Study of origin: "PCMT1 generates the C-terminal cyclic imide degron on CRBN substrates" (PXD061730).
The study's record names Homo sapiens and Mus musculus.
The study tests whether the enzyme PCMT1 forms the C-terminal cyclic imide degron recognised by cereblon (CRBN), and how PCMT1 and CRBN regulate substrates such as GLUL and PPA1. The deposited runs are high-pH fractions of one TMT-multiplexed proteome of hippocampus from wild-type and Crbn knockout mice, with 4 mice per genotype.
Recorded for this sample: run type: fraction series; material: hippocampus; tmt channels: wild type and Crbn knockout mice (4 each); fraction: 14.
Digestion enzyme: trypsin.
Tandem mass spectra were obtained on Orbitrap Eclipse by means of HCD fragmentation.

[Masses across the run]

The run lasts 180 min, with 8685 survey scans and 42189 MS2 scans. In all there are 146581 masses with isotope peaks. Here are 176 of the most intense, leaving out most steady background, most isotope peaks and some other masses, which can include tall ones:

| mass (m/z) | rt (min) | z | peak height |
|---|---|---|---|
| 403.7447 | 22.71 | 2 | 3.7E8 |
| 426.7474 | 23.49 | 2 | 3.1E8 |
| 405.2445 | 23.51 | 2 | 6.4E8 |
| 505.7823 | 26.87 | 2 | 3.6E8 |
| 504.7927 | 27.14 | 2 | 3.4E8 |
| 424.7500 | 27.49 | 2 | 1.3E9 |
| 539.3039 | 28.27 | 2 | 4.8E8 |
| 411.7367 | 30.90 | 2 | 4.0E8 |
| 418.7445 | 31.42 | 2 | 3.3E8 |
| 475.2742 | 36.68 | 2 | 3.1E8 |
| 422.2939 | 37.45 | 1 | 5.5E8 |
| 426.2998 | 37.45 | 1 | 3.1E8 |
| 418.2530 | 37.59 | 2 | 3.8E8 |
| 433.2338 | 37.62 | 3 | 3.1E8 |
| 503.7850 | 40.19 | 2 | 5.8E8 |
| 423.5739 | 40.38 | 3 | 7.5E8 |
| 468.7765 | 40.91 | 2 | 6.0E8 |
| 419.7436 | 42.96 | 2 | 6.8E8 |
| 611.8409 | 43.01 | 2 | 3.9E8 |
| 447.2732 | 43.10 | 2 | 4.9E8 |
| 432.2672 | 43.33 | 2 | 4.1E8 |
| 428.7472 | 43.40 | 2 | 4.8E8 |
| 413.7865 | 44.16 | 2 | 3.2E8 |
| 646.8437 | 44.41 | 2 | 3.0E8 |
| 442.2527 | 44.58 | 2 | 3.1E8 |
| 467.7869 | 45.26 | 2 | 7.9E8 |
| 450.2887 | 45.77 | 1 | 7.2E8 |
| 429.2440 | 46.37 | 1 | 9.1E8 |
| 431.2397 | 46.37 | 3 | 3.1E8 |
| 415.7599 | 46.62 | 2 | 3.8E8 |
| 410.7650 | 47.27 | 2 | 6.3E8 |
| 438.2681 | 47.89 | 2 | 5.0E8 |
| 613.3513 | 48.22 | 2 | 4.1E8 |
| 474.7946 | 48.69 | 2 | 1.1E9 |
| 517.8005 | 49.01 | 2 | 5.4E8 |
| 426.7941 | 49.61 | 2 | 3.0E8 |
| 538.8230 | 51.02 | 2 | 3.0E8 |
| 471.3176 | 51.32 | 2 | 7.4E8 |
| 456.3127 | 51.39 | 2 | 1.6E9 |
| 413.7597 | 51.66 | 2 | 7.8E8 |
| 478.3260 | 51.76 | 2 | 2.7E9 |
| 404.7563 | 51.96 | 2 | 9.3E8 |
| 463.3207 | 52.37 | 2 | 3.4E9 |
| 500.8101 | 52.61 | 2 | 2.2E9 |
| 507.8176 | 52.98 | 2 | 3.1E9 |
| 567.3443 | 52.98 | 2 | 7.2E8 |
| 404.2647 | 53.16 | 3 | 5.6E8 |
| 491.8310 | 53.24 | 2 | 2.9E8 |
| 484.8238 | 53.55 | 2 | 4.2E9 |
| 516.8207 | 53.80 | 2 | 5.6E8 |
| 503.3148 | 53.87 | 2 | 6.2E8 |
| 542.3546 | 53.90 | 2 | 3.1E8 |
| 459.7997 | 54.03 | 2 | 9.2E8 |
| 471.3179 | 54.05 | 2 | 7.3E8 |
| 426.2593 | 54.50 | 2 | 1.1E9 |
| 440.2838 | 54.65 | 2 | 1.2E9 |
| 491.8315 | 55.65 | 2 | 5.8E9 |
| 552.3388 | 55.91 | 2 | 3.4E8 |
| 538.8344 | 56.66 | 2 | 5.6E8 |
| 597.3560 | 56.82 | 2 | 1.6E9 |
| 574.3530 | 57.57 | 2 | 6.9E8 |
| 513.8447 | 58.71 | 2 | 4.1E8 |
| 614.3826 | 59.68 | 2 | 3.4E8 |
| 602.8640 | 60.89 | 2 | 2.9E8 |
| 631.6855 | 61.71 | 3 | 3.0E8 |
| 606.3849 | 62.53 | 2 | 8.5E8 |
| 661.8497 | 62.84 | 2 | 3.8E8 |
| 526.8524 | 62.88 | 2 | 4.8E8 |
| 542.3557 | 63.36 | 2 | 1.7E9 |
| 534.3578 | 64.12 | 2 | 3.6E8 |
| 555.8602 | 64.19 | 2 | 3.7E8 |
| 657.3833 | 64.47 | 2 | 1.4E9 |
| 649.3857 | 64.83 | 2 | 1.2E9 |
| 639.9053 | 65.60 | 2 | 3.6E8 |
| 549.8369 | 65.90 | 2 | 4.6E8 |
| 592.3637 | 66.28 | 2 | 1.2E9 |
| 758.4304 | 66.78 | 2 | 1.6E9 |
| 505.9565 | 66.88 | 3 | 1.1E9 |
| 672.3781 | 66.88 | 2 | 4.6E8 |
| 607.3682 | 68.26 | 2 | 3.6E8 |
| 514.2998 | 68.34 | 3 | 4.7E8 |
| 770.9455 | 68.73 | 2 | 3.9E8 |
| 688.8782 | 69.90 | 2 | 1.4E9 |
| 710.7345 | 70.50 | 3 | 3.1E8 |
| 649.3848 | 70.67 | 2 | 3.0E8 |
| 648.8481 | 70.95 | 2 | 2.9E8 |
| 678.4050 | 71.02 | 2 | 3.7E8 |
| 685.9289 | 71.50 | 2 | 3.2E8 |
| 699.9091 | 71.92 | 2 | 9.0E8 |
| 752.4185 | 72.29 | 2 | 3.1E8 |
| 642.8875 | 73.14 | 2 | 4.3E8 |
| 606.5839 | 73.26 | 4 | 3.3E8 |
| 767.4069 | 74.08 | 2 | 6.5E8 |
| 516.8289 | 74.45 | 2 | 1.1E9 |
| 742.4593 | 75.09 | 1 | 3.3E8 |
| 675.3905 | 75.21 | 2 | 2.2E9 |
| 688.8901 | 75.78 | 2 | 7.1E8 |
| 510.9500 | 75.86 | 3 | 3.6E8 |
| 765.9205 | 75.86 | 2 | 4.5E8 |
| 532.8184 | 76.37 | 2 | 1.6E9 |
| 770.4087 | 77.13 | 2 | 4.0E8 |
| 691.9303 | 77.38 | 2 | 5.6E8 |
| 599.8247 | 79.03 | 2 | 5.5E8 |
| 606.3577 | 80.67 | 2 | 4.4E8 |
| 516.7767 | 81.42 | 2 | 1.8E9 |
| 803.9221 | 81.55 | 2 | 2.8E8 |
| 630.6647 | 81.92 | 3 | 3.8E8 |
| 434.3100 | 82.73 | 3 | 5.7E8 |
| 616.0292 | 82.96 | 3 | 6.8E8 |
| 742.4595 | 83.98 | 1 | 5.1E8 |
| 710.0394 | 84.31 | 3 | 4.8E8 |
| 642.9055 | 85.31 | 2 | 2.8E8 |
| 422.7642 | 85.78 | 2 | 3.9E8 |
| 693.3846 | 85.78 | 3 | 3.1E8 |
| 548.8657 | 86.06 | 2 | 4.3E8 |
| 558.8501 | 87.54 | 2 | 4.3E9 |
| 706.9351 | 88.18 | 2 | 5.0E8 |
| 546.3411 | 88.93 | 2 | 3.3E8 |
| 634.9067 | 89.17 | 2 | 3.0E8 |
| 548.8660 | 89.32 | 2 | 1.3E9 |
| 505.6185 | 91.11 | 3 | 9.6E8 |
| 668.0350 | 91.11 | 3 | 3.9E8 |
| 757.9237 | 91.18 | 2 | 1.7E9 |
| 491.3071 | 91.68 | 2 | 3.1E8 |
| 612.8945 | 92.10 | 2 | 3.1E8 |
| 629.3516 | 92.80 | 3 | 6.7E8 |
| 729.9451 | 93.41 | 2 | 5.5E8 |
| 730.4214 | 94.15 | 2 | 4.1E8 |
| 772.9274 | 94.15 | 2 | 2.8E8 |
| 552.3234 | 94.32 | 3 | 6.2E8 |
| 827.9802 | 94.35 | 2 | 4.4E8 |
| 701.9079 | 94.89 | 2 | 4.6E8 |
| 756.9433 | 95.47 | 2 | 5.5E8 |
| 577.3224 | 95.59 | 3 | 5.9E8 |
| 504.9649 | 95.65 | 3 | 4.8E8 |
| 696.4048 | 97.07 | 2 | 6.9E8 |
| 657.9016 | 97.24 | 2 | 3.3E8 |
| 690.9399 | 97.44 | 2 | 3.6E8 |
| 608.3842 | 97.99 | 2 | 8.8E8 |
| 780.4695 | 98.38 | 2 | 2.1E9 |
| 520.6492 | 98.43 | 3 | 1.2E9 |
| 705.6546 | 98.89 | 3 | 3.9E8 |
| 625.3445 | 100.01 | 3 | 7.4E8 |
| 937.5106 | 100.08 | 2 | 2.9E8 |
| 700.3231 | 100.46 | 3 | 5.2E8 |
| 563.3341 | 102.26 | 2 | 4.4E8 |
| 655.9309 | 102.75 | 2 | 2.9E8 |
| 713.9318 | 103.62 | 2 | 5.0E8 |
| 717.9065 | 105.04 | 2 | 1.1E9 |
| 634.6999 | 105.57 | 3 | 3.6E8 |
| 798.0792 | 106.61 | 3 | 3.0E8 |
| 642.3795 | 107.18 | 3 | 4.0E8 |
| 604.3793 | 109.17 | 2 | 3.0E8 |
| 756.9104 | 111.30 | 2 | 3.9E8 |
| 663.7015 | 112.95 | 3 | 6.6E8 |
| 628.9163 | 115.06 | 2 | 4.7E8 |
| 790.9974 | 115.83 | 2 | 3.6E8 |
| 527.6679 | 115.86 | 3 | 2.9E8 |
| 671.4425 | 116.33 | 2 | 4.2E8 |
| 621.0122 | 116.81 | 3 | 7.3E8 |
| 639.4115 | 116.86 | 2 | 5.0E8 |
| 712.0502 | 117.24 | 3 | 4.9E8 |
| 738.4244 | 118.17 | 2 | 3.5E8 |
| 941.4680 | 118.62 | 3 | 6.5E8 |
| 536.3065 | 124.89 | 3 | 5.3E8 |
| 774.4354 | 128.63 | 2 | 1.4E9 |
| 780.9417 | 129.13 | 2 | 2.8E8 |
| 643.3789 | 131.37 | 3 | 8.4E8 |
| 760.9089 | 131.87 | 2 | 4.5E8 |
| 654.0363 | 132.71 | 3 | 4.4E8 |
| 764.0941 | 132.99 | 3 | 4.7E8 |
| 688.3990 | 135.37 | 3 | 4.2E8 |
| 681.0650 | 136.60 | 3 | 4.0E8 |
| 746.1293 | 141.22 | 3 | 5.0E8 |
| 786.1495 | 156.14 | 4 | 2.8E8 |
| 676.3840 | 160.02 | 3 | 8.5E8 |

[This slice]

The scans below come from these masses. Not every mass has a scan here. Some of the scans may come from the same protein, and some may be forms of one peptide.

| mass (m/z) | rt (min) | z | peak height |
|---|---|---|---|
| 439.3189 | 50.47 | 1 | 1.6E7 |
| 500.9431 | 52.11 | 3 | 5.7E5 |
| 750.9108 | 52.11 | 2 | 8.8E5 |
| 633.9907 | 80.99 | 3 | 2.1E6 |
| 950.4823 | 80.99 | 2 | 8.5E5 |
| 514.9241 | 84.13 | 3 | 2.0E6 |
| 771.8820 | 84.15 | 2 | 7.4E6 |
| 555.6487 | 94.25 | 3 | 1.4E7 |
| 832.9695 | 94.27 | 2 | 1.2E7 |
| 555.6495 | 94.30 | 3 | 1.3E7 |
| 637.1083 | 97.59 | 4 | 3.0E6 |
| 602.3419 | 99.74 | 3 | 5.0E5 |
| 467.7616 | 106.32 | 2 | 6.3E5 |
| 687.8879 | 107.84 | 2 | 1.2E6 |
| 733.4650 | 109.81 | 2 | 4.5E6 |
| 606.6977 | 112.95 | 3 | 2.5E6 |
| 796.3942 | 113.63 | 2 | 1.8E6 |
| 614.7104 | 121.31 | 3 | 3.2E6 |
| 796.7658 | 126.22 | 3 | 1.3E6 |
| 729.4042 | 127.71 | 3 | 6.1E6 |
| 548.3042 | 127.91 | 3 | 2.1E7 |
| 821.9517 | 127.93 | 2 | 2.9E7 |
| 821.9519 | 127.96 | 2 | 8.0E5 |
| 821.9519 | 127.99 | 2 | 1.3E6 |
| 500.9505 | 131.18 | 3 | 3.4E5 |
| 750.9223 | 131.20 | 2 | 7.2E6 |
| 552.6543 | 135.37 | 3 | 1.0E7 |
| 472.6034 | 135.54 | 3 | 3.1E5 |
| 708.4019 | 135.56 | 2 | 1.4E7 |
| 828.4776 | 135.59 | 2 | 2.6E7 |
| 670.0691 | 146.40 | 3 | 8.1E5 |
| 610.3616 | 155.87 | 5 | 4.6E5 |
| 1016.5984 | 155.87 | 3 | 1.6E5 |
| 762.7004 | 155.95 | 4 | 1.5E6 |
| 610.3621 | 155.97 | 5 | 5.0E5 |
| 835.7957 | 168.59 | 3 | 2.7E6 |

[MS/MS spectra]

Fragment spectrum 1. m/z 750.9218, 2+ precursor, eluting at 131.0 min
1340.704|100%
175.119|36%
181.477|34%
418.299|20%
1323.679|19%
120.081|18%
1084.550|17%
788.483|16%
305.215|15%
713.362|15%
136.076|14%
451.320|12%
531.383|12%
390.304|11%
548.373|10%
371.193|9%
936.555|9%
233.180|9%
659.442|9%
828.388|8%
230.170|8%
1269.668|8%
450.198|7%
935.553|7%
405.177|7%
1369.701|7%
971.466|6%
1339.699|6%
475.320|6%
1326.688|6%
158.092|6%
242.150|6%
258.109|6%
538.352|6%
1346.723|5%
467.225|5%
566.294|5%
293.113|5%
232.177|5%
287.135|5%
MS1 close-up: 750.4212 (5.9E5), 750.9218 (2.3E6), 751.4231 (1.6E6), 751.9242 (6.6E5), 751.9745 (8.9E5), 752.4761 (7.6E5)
Assignments: [(175.119, "y1 +R"), (467.225, "y3 +YE"), (566.294, "y4 +V"), (713.362, "y5 +F"), (418.299, "b1 +[TMTpro]-L"), (531.383, "b2 +L"), (659.442, "b3 +Q"), (788.483, "b4 +E"), (935.553, "b5 +F"), (158.092, "y1-NH3"), (287.135, "y2-NH3"), (450.198, "y3-NH3"), (390.304, "a1"), (371.193, "int(LQE)"), (405.177, "int(QEF)"), (120.081, "immonium F"), (136.076, "immonium Y"), (305.215, "whole tag")]
Assignment: [TMTpro]-LLQEFVYER
Probability: 0.99

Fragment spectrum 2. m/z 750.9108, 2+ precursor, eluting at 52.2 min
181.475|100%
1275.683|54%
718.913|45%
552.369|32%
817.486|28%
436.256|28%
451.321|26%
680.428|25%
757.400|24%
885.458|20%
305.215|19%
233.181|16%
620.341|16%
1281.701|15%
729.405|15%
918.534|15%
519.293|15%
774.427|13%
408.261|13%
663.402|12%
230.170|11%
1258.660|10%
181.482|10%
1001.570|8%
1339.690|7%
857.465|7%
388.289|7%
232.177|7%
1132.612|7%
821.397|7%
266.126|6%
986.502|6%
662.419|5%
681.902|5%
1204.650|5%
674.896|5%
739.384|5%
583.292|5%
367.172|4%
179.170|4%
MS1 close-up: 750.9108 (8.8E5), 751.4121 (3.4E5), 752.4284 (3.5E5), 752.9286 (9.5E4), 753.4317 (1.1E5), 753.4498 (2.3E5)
Assignments: [(451.321, "y1 +K[TMTpro]"), (552.369, "y2 +T"), (680.428, "y3 +Q"), (817.486, "y4 +H"), (918.534, "y5 +T"), (436.256, "b1 +[TMTpro]-M"), (583.292, "b2 +M[Oxidation]"), (821.397, "b4 +TH"), (662.419, "y3-H2O"), (663.402, "y3-NH3"), (1001.570, "y6-CH4SO"), (519.293, "b2-CH4SO"), (620.341, "b3-CH4SO"), (757.400, "b4-CH4SO"), (885.458, "b5-CH4SO"), (986.502, "b6-CH4SO"), (408.261, "a1"), (718.913, "precursor-CH4SO^2+"), (367.172, "int(THQ)"), (305.215, "whole tag")]
Assignment: [TMTpro]-MM[Oxidation]THQTK[TMTpro]
Probability: 0.98

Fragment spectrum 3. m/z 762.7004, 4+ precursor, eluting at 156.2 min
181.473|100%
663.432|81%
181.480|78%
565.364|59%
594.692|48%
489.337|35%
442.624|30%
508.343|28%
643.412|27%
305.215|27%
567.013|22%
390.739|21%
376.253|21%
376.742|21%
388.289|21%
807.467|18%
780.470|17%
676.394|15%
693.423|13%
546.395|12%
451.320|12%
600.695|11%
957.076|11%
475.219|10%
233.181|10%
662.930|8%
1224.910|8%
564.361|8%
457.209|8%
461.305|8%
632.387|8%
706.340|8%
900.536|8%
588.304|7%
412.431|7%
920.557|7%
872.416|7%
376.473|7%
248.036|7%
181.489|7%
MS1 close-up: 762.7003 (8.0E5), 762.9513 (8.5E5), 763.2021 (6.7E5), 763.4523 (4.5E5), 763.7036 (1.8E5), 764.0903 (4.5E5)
Assignments: [(451.320, "y1 +K[TMTpro]"), (508.343, "y2 +G"), (565.364, "y3 +G"), (693.423, "y4 +Q"), (807.467, "y5 +N"), (376.253, "b1 +[TMTpro]-A"), (489.337, "b2 +L"), (643.412, "b4 +PG"), (780.470, "b5 +H"), (390.739, "b5^2+"), (663.432, "b7^2+ +LK[TMTpro]"), (442.624, "b7^3+"), (567.013, "b10^3+ +PFE"), (900.536, "b11^2+ +T"), (600.695, "b11^3+"), (957.076, "b12^2+ +L"), (676.394, "y4-NH3"), (475.219, "int(PFET)"), (546.395, "int(LK[TMTpro])"), (588.304, "int(PFETL)"), (305.215, "whole tag")]
Assignment: [TMTpro]-ALPGHLK[TMTpro]PFETLLSQNQGGK[TMTpro]
Probability: 0.99

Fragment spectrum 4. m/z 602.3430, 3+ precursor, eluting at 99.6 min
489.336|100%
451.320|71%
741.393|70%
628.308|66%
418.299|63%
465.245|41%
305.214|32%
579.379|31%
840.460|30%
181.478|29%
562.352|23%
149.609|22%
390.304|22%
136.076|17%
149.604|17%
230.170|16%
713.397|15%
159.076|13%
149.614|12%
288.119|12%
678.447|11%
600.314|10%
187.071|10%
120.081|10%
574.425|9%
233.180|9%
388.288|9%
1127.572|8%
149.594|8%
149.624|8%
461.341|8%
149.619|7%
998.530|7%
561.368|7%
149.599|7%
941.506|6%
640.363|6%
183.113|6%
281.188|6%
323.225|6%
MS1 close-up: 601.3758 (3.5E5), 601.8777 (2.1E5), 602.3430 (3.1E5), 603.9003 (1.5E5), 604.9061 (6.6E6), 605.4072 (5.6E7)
Assignments: [(451.320, "y1 +K[TMTpro]"), (579.379, "y2 +Q"), (678.447, "y3 +V"), (465.245, "b1 +[TMTpro]-C[Carbamidomethyl]"), (628.308, "b2 +Y"), (741.393, "b3 +L"), (840.460, "b4 +V"), (941.506, "b5 +T"), (998.530, "b6 +G"), (1127.572, "b7 +E"), (561.368, "y2-H2O"), (562.352, "y2-NH3"), (600.314, "a2"), (713.397, "a3"), (159.076, "int(TG)"), (187.071, "int(GE)"), (288.119, "int(TGE)"), (136.076, "immonium Y"), (305.214, "whole tag")]
Assignment: [TMTpro]-C[Carbamidomethyl]YLVTGEVQK[TMTpro]
Probability: 0.99

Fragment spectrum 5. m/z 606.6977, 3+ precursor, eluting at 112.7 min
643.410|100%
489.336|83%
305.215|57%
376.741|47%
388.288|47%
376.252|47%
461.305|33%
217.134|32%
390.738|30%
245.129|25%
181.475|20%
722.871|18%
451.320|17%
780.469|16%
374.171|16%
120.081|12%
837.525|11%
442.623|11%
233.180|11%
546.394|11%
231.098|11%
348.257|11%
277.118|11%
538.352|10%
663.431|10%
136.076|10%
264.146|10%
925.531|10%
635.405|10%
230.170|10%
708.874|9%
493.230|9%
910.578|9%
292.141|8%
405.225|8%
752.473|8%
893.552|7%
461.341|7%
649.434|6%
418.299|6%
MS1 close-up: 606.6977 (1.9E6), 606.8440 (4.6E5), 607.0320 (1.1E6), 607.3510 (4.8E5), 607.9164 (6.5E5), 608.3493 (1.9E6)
Compared with scan 3, this peptide measures about 1229.70 Da lighter. The peaks in common include that scan's b1, b2, b4, b5, b5^2+ and b7^2+.
Assignments: [(493.230, "y4"), (925.531, "y5 +K[TMTpro]"), (376.252, "b1 +[TMTpro]-A"), (489.336, "b2 +L"), (643.410, "b4 +PG"), (780.469, "b5 +H"), (390.738, "b5^2+"), (893.552, "b6 +L"), (663.431, "b7^2+ +K[TMTpro]"), (231.098, "y2-H2O"), (348.257, "a1"), (461.341, "a2"), (752.473, "a5"), (217.134, "int(PF-CO)"), (245.129, "int(PF)"), (277.118, "int(FE)"), (292.141, "int(PGH)"), (374.171, "int(PFE)"), (405.225, "int(LPGH)"), (546.394, "int(LK[TMTpro])"), (837.525, "int(PGHLK[TMTpro])"), (120.081, "immonium F"), (305.215, "whole tag")]
Assignment: [TMTpro]-ALPGHLK[TMTpro]PFET
Probability: 0.99

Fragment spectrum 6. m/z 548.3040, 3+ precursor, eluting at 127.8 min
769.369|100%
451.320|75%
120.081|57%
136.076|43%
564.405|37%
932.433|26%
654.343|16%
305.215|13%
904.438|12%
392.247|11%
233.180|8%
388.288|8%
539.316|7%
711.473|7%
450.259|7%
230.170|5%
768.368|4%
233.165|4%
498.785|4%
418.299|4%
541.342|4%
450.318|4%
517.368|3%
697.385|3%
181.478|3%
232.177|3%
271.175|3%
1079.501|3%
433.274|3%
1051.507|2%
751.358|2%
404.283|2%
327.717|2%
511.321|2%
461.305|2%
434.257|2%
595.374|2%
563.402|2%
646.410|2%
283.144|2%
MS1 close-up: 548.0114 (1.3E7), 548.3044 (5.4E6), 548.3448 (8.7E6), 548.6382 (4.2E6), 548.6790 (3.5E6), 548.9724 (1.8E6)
Assignments: [(451.320, "y1 +K[TMTpro]"), (564.405, "y2 +L"), (711.473, "y3 +F"), (392.247, "b1 +[TMTpro]-S"), (539.316, "b2 +F"), (654.343, "b3 +D"), (769.369, "b4 +D"), (932.433, "b5 +Y"), (1079.501, "b6 +F"), (751.358, "b4-H2O"), (511.321, "a2"), (904.438, "a5"), (1051.507, "a6"), (120.081, "immonium F"), (136.076, "immonium Y"), (305.215, "whole tag")]
Assignment: [TMTpro]-SFDDYFLK[TMTpro]
Probability: 0.99

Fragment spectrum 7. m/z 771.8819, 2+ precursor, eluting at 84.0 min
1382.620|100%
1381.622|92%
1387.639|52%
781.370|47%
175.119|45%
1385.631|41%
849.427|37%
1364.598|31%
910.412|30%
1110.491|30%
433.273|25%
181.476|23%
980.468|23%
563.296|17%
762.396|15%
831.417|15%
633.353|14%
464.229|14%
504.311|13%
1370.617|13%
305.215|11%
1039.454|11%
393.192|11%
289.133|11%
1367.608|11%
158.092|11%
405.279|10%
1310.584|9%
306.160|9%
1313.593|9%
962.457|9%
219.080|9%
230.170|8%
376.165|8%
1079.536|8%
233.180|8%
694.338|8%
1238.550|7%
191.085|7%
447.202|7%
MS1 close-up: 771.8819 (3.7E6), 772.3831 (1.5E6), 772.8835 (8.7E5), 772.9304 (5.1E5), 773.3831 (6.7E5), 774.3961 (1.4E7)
Assignments: [(175.119, "y1 +R"), (306.160, "y2 +M"), (393.192, "y3 +S"), (464.229, "y4 +A"), (563.296, "y5 +V"), (694.338, "y6 +M"), (781.370, "y7 +S"), (910.412, "y8 +E"), (1039.454, "y9 +E"), (1110.491, "y10 +A"), (433.273, "b1 +[TMTpro]-Q"), (504.311, "b2 +A"), (633.353, "b3 +E"), (762.396, "b4 +E"), (849.427, "b5 +S"), (980.468, "b6 +M"), (1079.536, "b7 +V"), (158.092, "y1-NH3"), (289.133, "y2-NH3"), (376.165, "y3-NH3"), (447.202, "y4-NH3"), (831.417, "b5-H2O"), (962.457, "b6-H2O"), (405.279, "a1"), (191.085, "int(SM-CO)"), (219.080, "int(SM)"), (305.215, "whole tag")]
Assignment: [TMTpro]-QAEESMVASMR
Probability: 0.99

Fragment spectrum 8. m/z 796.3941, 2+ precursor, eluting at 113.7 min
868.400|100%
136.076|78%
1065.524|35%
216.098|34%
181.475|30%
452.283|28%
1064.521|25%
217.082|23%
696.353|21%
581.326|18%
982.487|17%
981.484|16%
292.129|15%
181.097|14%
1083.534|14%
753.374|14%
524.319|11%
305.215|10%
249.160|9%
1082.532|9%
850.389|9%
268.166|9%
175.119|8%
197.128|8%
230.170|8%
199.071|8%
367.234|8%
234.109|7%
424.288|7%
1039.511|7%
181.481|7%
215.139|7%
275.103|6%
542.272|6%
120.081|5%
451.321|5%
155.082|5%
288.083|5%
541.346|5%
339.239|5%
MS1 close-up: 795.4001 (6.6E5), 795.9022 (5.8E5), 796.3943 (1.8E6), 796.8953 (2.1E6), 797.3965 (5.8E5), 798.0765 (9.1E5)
Assignments: [(234.109, "y2 +QS"), (452.283, "b1 +[TMTpro]-F"), (581.326, "b2 +E"), (696.353, "b3 +D"), (753.374, "b4 +G"), (868.400, "b5 +D"), (981.484, "b6 +L"), (1082.532, "b7 +T"), (216.098, "y2-H2O"), (217.082, "y2-NH3"), (850.389, "b5-H2O"), (1064.521, "b7-H2O"), (424.288, "a1"), (197.128, "int(LT-H2O)"), (215.139, "int(LT)"), (288.083, "int(DGD)"), (292.129, "int(YQ)"), (120.081, "immonium F"), (136.076, "immonium Y"), (305.215, "whole tag"), (982.487, "b6 isotope")]
Assignment: [TMTpro]-FEDGDLTLYQS
Probability: 0.99

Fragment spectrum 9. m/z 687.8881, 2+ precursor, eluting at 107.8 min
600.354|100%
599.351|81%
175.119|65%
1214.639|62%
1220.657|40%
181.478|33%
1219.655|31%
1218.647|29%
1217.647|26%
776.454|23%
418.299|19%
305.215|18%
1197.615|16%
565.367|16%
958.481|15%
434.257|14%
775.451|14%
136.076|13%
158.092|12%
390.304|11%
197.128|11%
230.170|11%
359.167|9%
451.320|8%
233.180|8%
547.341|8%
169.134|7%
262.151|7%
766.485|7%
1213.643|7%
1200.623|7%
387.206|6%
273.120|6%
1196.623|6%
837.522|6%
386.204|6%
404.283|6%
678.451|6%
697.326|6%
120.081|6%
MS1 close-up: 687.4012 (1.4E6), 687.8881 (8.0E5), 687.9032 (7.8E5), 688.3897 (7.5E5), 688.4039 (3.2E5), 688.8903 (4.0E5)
Assignments: [(175.119, "y1 +R"), (262.151, "y2 +S"), (697.326, "y6"), (418.299, "b1 +[TMTpro]-L"), (565.367, "b2 +F"), (678.451, "b3 +I"), (158.092, "y1-NH3"), (359.167, "y3-NH3"), (390.304, "a1"), (120.081, "immonium F"), (136.076, "immonium Y"), (305.215, "whole tag")]
Assignment: [TMTpro]-LFISAYNSR
Probability: 0.99

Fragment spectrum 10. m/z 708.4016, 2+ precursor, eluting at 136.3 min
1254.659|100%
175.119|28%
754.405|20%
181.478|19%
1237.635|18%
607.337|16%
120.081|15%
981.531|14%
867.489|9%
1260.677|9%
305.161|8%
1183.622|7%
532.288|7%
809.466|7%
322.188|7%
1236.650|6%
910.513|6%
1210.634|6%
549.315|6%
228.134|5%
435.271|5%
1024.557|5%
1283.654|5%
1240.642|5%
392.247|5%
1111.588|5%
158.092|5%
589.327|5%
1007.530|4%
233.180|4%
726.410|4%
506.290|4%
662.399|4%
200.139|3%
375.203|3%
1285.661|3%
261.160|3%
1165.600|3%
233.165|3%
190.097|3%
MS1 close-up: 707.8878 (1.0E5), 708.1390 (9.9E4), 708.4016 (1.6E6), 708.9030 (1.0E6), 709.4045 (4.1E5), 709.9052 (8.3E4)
Assignments: [(175.119, "y1 +R"), (322.188, "y2 +F"), (435.271, "y3 +I"), (549.315, "y4 +N"), (662.399, "y5 +L"), (809.466, "y6 +F"), (910.513, "y7 +T"), (1024.557, "y8 +N"), (392.247, "b1 +[TMTpro]-S"), (506.290, "b2 +N"), (607.337, "b3 +T"), (754.405, "b4 +F"), (867.489, "b5 +L"), (981.531, "b6 +N"), (158.092, "y1-NH3"), (305.161, "y2-NH3"), (532.288, "y4-NH3"), (1007.530, "y8-NH3"), (589.327, "b3-H2O"), (726.410, "a4"), (200.139, "int(LN-CO)"), (228.134, "int(LN)"), (233.165, "int(FL-CO)"), (261.160, "int(FL)"), (375.203, "int(FLN)"), (120.081, "immonium F")]
Assignment: [TMTpro]-SNTFLNIFR
Probability: 0.99

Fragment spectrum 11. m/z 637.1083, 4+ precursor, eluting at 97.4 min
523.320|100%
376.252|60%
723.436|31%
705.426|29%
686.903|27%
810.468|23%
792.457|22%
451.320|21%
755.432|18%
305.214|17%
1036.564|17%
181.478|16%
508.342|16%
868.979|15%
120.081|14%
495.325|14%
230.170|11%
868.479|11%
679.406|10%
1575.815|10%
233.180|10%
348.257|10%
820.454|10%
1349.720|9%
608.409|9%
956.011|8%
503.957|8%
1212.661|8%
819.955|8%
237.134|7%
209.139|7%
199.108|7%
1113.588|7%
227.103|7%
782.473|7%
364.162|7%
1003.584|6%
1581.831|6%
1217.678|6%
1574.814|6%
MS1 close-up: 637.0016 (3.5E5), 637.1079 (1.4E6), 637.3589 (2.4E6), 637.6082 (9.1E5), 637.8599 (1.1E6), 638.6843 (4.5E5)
Assignments: [(451.320, "y1 +K[TMTpro]"), (508.342, "y2 +G"), (679.406, "y4 +GN"), (1003.584, "y7 +PIN"), (686.903, "y10^2+ +VNR"), (755.432, "y11^2+ +H"), (503.957, "y11^3+"), (819.955, "y12^2+ +E"), (868.479, "y13^2+ +P"), (376.252, "b1 +[TMTpro]-A"), (523.320, "b2 +F"), (723.436, "b4 +LS"), (810.468, "b5 +S"), (1036.564, "b7 +PE"), (820.454, "b12^2+"), (705.426, "b4-H2O"), (792.457, "b5-H2O"), (348.257, "a1"), (495.325, "a2"), (608.409, "a3"), (782.473, "a5"), (199.108, "int(PE-CO)"), (209.139, "int(HV-CO)"), (227.103, "int(PE)"), (237.134, "int(HV)"), (364.162, "int(PEH)"), (120.081, "immonium F"), (305.214, "whole tag"), (868.979, "y13^2+ isotope")]
Assignment: [TMTpro]-AFLSSPEHVNRPINGNGK[TMTpro]
Probability: 0.99

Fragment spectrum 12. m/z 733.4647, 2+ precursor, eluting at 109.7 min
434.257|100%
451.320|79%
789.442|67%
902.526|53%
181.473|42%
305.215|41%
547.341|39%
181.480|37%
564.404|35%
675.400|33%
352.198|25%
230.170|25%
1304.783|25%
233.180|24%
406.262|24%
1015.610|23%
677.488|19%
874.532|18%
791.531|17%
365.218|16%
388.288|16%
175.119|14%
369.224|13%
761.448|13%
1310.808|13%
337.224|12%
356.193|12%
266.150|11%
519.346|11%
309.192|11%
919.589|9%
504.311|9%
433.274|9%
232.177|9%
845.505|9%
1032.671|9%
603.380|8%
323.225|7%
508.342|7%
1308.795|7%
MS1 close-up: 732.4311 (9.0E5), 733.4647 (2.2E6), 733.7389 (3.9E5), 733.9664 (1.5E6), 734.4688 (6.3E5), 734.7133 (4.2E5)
Assignments: [(451.320, "y1 +K[TMTpro]"), (564.404, "y2 +L"), (677.488, "y3 +L"), (791.531, "y4 +N"), (919.589, "y5 +Q"), (1032.671, "y6 +L"), (434.257, "b1 +[TMTpro]-E"), (547.341, "b2 +L"), (675.400, "b3 +Q"), (789.442, "b4 +N"), (902.526, "b5 +L"), (1015.610, "b6 +L"), (406.262, "a1"), (519.346, "a2"), (761.448, "a4"), (874.532, "a5"), (356.193, "int(LQN)"), (305.215, "whole tag")]
Assignment: [TMTpro]-ELQNLLK[TMTpro]
Probability: 0.80
Other possibilities: [TMTpro]-EIQNLIK[TMTpro], probability 0.20

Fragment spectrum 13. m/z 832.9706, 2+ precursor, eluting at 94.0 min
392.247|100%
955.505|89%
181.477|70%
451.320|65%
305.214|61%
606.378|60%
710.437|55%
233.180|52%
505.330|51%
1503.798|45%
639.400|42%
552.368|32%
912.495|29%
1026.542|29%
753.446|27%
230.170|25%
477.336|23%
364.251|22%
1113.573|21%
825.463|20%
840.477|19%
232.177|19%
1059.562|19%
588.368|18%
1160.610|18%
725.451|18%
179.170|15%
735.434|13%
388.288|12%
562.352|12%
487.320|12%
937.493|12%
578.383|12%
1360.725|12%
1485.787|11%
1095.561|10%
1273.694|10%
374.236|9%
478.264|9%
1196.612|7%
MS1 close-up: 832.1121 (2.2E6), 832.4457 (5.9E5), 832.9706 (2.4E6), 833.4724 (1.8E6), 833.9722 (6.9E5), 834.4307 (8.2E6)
Assignments: [(451.320, "y1 +K[TMTpro]"), (552.368, "y2 +T"), (639.400, "y3 +S"), (710.437, "y4 +A"), (825.463, "y5 +D"), (912.495, "y6 +S"), (1059.562, "y7 +F"), (1160.610, "y8 +T"), (1273.694, "y9 +L"), (392.247, "b1 +[TMTpro]-S"), (505.330, "b2 +L"), (606.378, "b3 +T"), (753.446, "b4 +F"), (840.477, "b5 +S"), (955.505, "b6 +D"), (1026.542, "b7 +A"), (1113.573, "b8 +S"), (487.320, "b2-H2O"), (588.368, "b3-H2O"), (735.434, "b4-H2O"), (937.493, "b6-H2O"), (1095.561, "b8-H2O"), (1196.612, "b9-H2O"), (364.251, "a1"), (477.336, "a2"), (578.383, "a3"), (725.451, "a4"), (305.214, "whole tag")]
Assignment: [TMTpro]-SLTFSDASTK[TMTpro]
Probability: 0.99

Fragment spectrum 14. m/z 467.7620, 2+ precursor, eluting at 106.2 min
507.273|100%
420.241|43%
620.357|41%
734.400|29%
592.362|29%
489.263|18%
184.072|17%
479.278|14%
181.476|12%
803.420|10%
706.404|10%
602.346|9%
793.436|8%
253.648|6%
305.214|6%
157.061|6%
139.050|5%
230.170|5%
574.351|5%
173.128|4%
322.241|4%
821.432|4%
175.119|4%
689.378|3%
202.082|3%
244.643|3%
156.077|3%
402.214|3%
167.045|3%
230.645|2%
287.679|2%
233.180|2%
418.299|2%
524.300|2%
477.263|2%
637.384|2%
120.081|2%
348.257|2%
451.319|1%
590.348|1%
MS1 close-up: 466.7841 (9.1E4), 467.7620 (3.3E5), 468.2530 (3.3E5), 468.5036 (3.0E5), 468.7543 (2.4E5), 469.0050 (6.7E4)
Assignments: -
Assignment: no peptide assigned

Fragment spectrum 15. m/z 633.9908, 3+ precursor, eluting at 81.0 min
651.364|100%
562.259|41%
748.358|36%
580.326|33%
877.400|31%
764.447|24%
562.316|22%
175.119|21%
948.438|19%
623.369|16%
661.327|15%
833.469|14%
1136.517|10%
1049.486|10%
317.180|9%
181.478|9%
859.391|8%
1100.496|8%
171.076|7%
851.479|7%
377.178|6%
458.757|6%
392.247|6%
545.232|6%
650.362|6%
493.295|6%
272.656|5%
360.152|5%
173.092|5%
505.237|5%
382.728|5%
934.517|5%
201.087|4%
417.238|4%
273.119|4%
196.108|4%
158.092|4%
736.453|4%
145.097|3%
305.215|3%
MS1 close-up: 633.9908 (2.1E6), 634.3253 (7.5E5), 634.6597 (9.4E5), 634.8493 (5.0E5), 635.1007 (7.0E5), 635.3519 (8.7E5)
Assignments: [(175.119, "y1 +R"), (377.178, "y3 +SD"), (505.237, "y4 +Q"), (562.259, "y5 +G"), (661.327, "y6 +V"), (748.358, "y7 +S"), (877.400, "y8 +E"), (948.438, "y9 +A"), (1049.486, "y10 +T"), (1136.517, "y11 +S"), (392.247, "b1 +[TMTpro]-S"), (493.295, "b2 +T"), (580.326, "b3 +S"), (651.364, "b4 +A"), (764.447, "b5 +L"), (851.479, "b6 +S"), (158.092, "y1-NH3"), (273.119, "y2-NH3"), (360.152, "y3-NH3"), (545.232, "y5-NH3"), (859.391, "y8-H2O"), (562.316, "b3-H2O"), (833.469, "b6-H2O"), (934.517, "b7-H2O"), (623.369, "a4"), (736.453, "a5"), (145.097, "int(TA-CO)"), (173.092, "int(TA)"), (201.087, "int(AE)"), (305.215, "whole tag")]
Assignment: [TMTpro]-STSALSTAESVGQSDR
Probability: 0.99

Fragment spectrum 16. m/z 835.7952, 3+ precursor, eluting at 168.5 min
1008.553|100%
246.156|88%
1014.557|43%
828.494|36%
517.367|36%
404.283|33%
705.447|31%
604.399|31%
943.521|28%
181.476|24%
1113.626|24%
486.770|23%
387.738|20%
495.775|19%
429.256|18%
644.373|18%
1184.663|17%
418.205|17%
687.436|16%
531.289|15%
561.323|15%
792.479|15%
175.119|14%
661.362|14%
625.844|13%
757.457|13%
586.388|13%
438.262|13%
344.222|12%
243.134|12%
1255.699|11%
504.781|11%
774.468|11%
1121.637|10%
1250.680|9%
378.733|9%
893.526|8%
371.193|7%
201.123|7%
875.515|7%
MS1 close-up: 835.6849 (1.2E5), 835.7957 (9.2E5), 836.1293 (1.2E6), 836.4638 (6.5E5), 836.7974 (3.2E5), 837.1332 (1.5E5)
Assignments: [(175.119, "y1 +R"), (246.156, "y2 +A"), (418.205, "y4 +GD"), (531.289, "y5 +L"), (644.373, "y6 +L"), (757.457, "y7 +L"), (828.494, "y8 +A"), (943.521, "y9 +D"), (1014.557, "y10 +A"), (1113.626, "y11 +V"), (1184.663, "y12 +A"), (1255.699, "y13 +A"), (404.283, "b1 +[TMTpro]-V"), (517.367, "b2 +L"), (604.399, "b3 +S"), (705.447, "b4 +T"), (792.479, "b5 +S"), (893.526, "b6 +T"), (1008.553, "b7 +D"), (1121.637, "b8 +L"), (1250.680, "b9 +E"), (586.388, "b3-H2O"), (687.436, "b4-H2O"), (774.468, "b5-H2O"), (875.515, "b6-H2O"), (201.123, "int(LS)"), (243.134, "int(LE)"), (371.193, "int(EAAV)")]
Assignment: [TMTpro]-VLSTSTDLEAAVADALLLGDAR
Probability: 0.99

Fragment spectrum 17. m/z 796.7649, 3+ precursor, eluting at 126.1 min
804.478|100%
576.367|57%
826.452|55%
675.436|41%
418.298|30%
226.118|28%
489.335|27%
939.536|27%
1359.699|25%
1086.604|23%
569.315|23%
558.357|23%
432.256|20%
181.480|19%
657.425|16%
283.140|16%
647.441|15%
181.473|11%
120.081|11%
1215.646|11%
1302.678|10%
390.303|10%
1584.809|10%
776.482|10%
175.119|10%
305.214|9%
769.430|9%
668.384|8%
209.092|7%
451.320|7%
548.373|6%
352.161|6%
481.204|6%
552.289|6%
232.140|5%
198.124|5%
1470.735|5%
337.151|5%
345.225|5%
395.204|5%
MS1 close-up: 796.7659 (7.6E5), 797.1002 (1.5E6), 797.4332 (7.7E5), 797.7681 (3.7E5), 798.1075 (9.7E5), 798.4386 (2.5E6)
Assignments: [(175.119, "y1 +R"), (232.140, "y2 +G"), (345.225, "y3 +L"), (432.256, "y4 +S"), (569.315, "y5 +H"), (668.384, "y6 +V"), (769.430, "y7 +T"), (826.452, "y8 +G"), (939.536, "y9 +L"), (1215.646, "y11 +EF"), (1359.699, "y13 +GS"), (1584.809, "y15 +PQ"), (418.298, "b1 +[TMTpro]-L"), (489.335, "b2 +A"), (576.367, "b3 +S"), (675.436, "b4 +V"), (804.478, "b5 +E"), (1086.604, "b8 +PQG"), (1302.678, "b10 +SE"), (552.289, "y5-NH3"), (1470.735, "y14-NH3"), (558.357, "b3-H2O"), (657.425, "b4-H2O"), (390.303, "a1"), (548.373, "a3"), (647.441, "a4"), (776.482, "a5"), (198.124, "int(PQ-CO)"), (226.118, "int(PQ)"), (283.140, "int(PQG)"), (395.204, "int(GTVH)"), (120.081, "immonium F"), (305.214, "whole tag")]
Assignment: [TMTpro]-LASVEPQGSEFLGTVHSLGR
Probability: 0.99

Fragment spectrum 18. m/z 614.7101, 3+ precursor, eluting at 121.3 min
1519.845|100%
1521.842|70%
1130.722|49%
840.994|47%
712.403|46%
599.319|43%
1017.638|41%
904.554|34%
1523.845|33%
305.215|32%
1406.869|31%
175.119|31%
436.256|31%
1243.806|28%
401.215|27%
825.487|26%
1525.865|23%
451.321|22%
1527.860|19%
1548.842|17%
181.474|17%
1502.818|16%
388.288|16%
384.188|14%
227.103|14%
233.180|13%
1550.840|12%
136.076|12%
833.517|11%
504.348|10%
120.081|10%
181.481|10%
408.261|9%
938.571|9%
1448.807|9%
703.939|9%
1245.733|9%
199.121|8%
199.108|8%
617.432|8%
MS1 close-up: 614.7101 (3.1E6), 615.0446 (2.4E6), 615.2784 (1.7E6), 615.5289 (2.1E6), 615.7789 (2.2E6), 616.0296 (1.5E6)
Assignments: [(175.119, "y1 +R"), (401.215, "y3 +PE"), (833.517, "y4 +K[TMTpro]"), (904.554, "y5 +A"), (1017.638, "y6 +I"), (1130.722, "y7 +I"), (1243.806, "y8 +I"), (1406.869, "y9 +Y"), (703.939, "y9^2+"), (436.256, "b1 +[TMTpro]-M"), (599.319, "b2 +Y"), (712.403, "b3 +I"), (825.487, "b4 +I"), (938.571, "b5 +I"), (384.188, "y3-NH3"), (408.261, "a1"), (199.108, "int(PE-CO)"), (227.103, "int(PE)"), (504.348, "int(AK[TMTpro])"), (617.432, "int(IAK[TMTpro])"), (136.076, "immonium Y"), (305.215, "whole tag")]
Assignment: [TMTpro]-MYIIIAK[TMTpro]PER
Probability: 0.99

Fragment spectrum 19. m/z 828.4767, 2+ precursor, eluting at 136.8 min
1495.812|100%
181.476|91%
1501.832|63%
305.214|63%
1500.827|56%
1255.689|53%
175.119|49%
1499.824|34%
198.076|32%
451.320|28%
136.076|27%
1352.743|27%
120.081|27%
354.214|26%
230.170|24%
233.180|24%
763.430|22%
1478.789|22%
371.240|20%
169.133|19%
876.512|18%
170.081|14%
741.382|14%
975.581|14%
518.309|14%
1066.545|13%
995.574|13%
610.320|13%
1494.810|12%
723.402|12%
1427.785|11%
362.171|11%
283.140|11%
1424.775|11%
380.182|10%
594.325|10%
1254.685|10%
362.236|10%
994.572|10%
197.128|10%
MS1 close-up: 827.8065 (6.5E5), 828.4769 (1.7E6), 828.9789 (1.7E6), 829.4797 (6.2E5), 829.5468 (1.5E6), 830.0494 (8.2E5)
Assignments: [(175.119, "y1 +R"), (371.240, "y3 +PV"), (518.309, "y4 +F"), (994.572, "y8"), (1254.685, "y10 +PY"), (763.430, "b4"), (876.512, "b5 +I"), (975.581, "b6 +V"), (354.214, "y3-NH3"), (362.171, "int(PYT)"), (120.081, "immonium F"), (136.076, "immonium Y"), (305.214, "whole tag")]
Assignment: [TMTpro]-PPYTIVYFPVR
Probability: 0.99

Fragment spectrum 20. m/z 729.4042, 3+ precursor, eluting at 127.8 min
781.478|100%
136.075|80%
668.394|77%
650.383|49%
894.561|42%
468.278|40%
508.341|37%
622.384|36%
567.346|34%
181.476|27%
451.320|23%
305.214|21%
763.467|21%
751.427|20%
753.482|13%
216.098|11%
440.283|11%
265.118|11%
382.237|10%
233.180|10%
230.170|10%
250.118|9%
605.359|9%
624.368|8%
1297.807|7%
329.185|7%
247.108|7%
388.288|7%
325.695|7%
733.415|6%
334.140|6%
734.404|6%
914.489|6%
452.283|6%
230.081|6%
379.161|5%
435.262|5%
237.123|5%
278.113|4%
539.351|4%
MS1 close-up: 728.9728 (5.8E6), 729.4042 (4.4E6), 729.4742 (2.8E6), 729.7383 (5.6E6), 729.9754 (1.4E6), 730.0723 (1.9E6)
Assignments: [(451.320, "y1 +K[TMTpro]"), (508.341, "y2 +G"), (622.384, "y3 +N"), (751.427, "y4 +E"), (914.489, "y5 +Y"), (468.278, "b1 +[TMTpro]-Y"), (567.346, "b2 +V"), (668.394, "b3 +T"), (781.478, "b4 +L"), (894.561, "b5 +I"), (605.359, "y3-NH3"), (733.415, "y4-H2O"), (734.404, "y4-NH3"), (650.383, "b3-H2O"), (763.467, "b4-H2O"), (440.283, "a1"), (539.351, "a2"), (753.482, "a4"), (216.098, "int(TN)"), (237.123, "int(YT-CO)"), (247.108, "int(YT-H2O)"), (250.118, "int(NY-CO)"), (265.118, "int(YT)"), (278.113, "int(NY)"), (379.161, "int(YTN)"), (136.075, "immonium Y"), (305.214, "whole tag")]
Assignment: [TMTpro]-YVTLIYTNYENGK[TMTpro]
Probability: 0.99

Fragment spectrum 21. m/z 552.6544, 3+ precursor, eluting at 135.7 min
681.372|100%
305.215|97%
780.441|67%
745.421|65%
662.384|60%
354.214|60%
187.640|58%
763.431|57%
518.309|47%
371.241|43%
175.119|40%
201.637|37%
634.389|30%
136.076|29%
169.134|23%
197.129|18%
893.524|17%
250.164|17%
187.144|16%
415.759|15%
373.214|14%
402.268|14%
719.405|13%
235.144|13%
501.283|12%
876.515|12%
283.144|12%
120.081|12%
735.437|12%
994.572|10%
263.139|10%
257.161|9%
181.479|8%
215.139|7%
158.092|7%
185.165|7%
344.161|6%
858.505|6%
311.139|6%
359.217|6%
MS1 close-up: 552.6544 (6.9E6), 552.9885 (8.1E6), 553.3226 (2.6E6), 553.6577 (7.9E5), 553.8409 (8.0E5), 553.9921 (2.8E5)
Same neutral mass as scan 19, at another charge. Recurring here: scan 19's b4, b5, y1, y3, y4 and y8.
Assignments: [(175.119, "y1 +R"), (371.241, "y3 +PV"), (518.309, "y4 +F"), (681.372, "y5 +Y"), (780.441, "y6 +V"), (893.524, "y7 +I"), (994.572, "y8 +T"), (402.268, "b1 +[TMTpro]-P"), (662.384, "b3 +PY"), (763.431, "b4 +T"), (876.515, "b5 +I"), (158.092, "y1-NH3"), (257.161, "y2-NH3"), (354.214, "y3-NH3"), (501.283, "y4-NH3"), (745.421, "b4-H2O"), (858.505, "b5-H2O"), (634.389, "a3"), (735.437, "a4"), (169.134, "int(PV-CO)"), (187.144, "int(TI-CO)"), (197.129, "int(PV)"), (215.139, "int(TI)"), (235.144, "int(VY-CO)"), (263.139, "int(VY)"), (283.144, "int(YF-CO)"), (311.139, "int(YF)"), (120.081, "immonium F"), (136.076, "immonium Y"), (305.215, "whole tag")]
Assignment: [TMTpro]-PPYTIVYFPVR
Probability: 0.99

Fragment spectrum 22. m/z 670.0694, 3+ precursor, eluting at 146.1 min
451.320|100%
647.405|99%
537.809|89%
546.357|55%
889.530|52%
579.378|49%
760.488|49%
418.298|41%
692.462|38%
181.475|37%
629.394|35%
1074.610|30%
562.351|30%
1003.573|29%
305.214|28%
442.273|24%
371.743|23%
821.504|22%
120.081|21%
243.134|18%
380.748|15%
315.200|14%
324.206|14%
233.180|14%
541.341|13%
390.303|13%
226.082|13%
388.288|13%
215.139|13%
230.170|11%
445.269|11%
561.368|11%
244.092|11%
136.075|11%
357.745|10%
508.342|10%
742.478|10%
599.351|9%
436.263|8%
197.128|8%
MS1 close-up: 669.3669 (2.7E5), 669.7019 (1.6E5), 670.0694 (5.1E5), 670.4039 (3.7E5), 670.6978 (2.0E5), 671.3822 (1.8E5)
Assignments: [(451.320, "y1 +K[TMTpro]"), (579.378, "y2 +Q"), (692.462, "y3 +L"), (821.504, "y4 +E"), (418.298, "b1 +[TMTpro]-I"), (546.357, "b2 +Q"), (647.405, "b3 +T"), (760.488, "b4 +L"), (889.530, "b5 +E"), (1003.573, "b6 +N"), (1074.610, "b7 +A"), (561.368, "y2-H2O"), (562.351, "y2-NH3"), (629.394, "b3-H2O"), (742.478, "b4-H2O"), (390.303, "a1"), (197.128, "int(TL-H2O)"), (215.139, "int(TL)"), (226.082, "int(EN-H2O)"), (243.134, "int(LE)"), (244.092, "int(EN)"), (305.214, "whole tag")]
Assignment: [TMTpro]-IQTLENALELQK[TMTpro]
Probability: 0.99

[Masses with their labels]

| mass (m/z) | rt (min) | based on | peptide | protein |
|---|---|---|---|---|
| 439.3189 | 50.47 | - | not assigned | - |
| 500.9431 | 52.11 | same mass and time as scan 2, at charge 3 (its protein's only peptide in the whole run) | [TMTpro]-MM[Oxidation]THQTK[TMTpro] | mt-Nd2 (rests on one peptide) |
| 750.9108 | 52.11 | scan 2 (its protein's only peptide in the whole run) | [TMTpro]-MM[Oxidation]THQTK[TMTpro] | mt-Nd2 (rests on one peptide) |
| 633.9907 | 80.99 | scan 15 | [TMTpro]-STSALSTAESVGQSDR | Clasp1 |
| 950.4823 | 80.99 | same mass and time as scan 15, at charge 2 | [TMTpro]-STSALSTAESVGQSDR | Clasp1 |
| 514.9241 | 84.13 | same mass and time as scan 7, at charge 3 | [TMTpro]-QAEESMVASMR | Arfgap2 |
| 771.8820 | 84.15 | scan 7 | [TMTpro]-QAEESMVASMR | Arfgap2 |
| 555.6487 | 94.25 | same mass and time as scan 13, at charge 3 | [TMTpro]-SLTFSDASTK[TMTpro] | Grm1 |
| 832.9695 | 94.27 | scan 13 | [TMTpro]-SLTFSDASTK[TMTpro] | Grm1 |
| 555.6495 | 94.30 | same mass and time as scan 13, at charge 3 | [TMTpro]-SLTFSDASTK[TMTpro] | Grm1 |
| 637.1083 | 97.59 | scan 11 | [TMTpro]-AFLSSPEHVNRPINGNGK[TMTpro] | Gstp1 (or a close relative) |
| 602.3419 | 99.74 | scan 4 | [TMTpro]-C[Carbamidomethyl]YLVTGEVQK[TMTpro] | Nup160 |
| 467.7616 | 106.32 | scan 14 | not assigned | - |
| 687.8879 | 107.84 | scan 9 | [TMTpro]-LFISAYNSR | Ndrg1 |
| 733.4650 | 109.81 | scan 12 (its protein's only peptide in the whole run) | [TMTpro]-ELQNLLK[TMTpro] (I or L uncertain) | KTN1 (or a close relative) (rests on one peptide) |
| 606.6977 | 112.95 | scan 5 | [TMTpro]-ALPGHLK[TMTpro]PFET | Gstp1 (or a close relative) |
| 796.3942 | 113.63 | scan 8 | [TMTpro]-FEDGDLTLYQS | Gstp1 (or a close relative) |
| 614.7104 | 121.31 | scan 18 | [TMTpro]-MYIIIAK[TMTpro]PER | Grm1 |
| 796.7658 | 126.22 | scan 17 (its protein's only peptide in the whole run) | [TMTpro]-LASVEPQGSEFLGTVHSLGR | Bcam (rests on one peptide) |
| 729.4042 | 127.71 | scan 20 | [TMTpro]-YVTLIYTNYENGK[TMTpro] | Gstp1 |
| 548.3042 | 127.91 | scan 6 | [TMTpro]-SFDDYFLK[TMTpro] | Grm1 |
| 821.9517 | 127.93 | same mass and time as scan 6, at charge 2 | [TMTpro]-SFDDYFLK[TMTpro] | Grm1 |
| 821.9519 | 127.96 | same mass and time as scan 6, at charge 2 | [TMTpro]-SFDDYFLK[TMTpro] | Grm1 |
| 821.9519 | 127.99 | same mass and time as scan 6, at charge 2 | [TMTpro]-SFDDYFLK[TMTpro] | Grm1 |
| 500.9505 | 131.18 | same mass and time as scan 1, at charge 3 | [TMTpro]-LLQEFVYER | Grm1 |
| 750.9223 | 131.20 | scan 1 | [TMTpro]-LLQEFVYER | Grm1 |
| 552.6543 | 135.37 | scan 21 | [TMTpro]-PPYTIVYFPVR | Gstp1 |
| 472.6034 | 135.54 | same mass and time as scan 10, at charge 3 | [TMTpro]-SNTFLNIFR | Grm1 |
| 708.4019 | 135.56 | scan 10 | [TMTpro]-SNTFLNIFR | Grm1 |
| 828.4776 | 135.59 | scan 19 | [TMTpro]-PPYTIVYFPVR | Gstp1 |
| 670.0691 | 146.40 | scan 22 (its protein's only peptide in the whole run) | [TMTpro]-IQTLENALELQK[TMTpro] | Fam184b (rests on one peptide) |
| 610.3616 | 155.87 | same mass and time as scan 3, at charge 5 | [TMTpro]-ALPGHLK[TMTpro]PFETLLSQNQGGK[TMTpro] | Gstp1 (or a close relative) |
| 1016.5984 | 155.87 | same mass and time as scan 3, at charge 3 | [TMTpro]-ALPGHLK[TMTpro]PFETLLSQNQGGK[TMTpro] | Gstp1 (or a close relative) |
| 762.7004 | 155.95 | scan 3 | [TMTpro]-ALPGHLK[TMTpro]PFETLLSQNQGGK[TMTpro] | Gstp1 (or a close relative) |
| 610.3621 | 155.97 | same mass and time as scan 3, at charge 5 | [TMTpro]-ALPGHLK[TMTpro]PFETLLSQNQGGK[TMTpro] | Gstp1 (or a close relative) |
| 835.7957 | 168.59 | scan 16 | [TMTpro]-VLSTSTDLEAAVADALLLGDAR | Clasp1 (or a close relative) |

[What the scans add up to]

- Scans 1, 6, 10, 13 and 18: 5 peptides of Metabotropic glutamate receptor 1 (Grm1, P97772). These scans cover residues 349-356, 835-844, 869-877, 943-952 and 1113-1121 of its 1199 residues.
- Scans 3, 5, 8, 11, 19, 20 and 21: 6 peptides of Glutathione S-transferase P 1 (Gstp1, P19157). These scans cover residues 2-12, 56-66, 104-116, 122-141 and 192-209 of its 210 residues. 4 of the peptides could also come from a close relative.
- Scans 15 and 16: 2 peptides of Isoform 2 of CLIP-associating protein 1 (Clasp1, Q80TV8-2). These scans cover residues 778-793 and 811-832 of its 1525 residues. 1 of the peptides could also come from a close relative.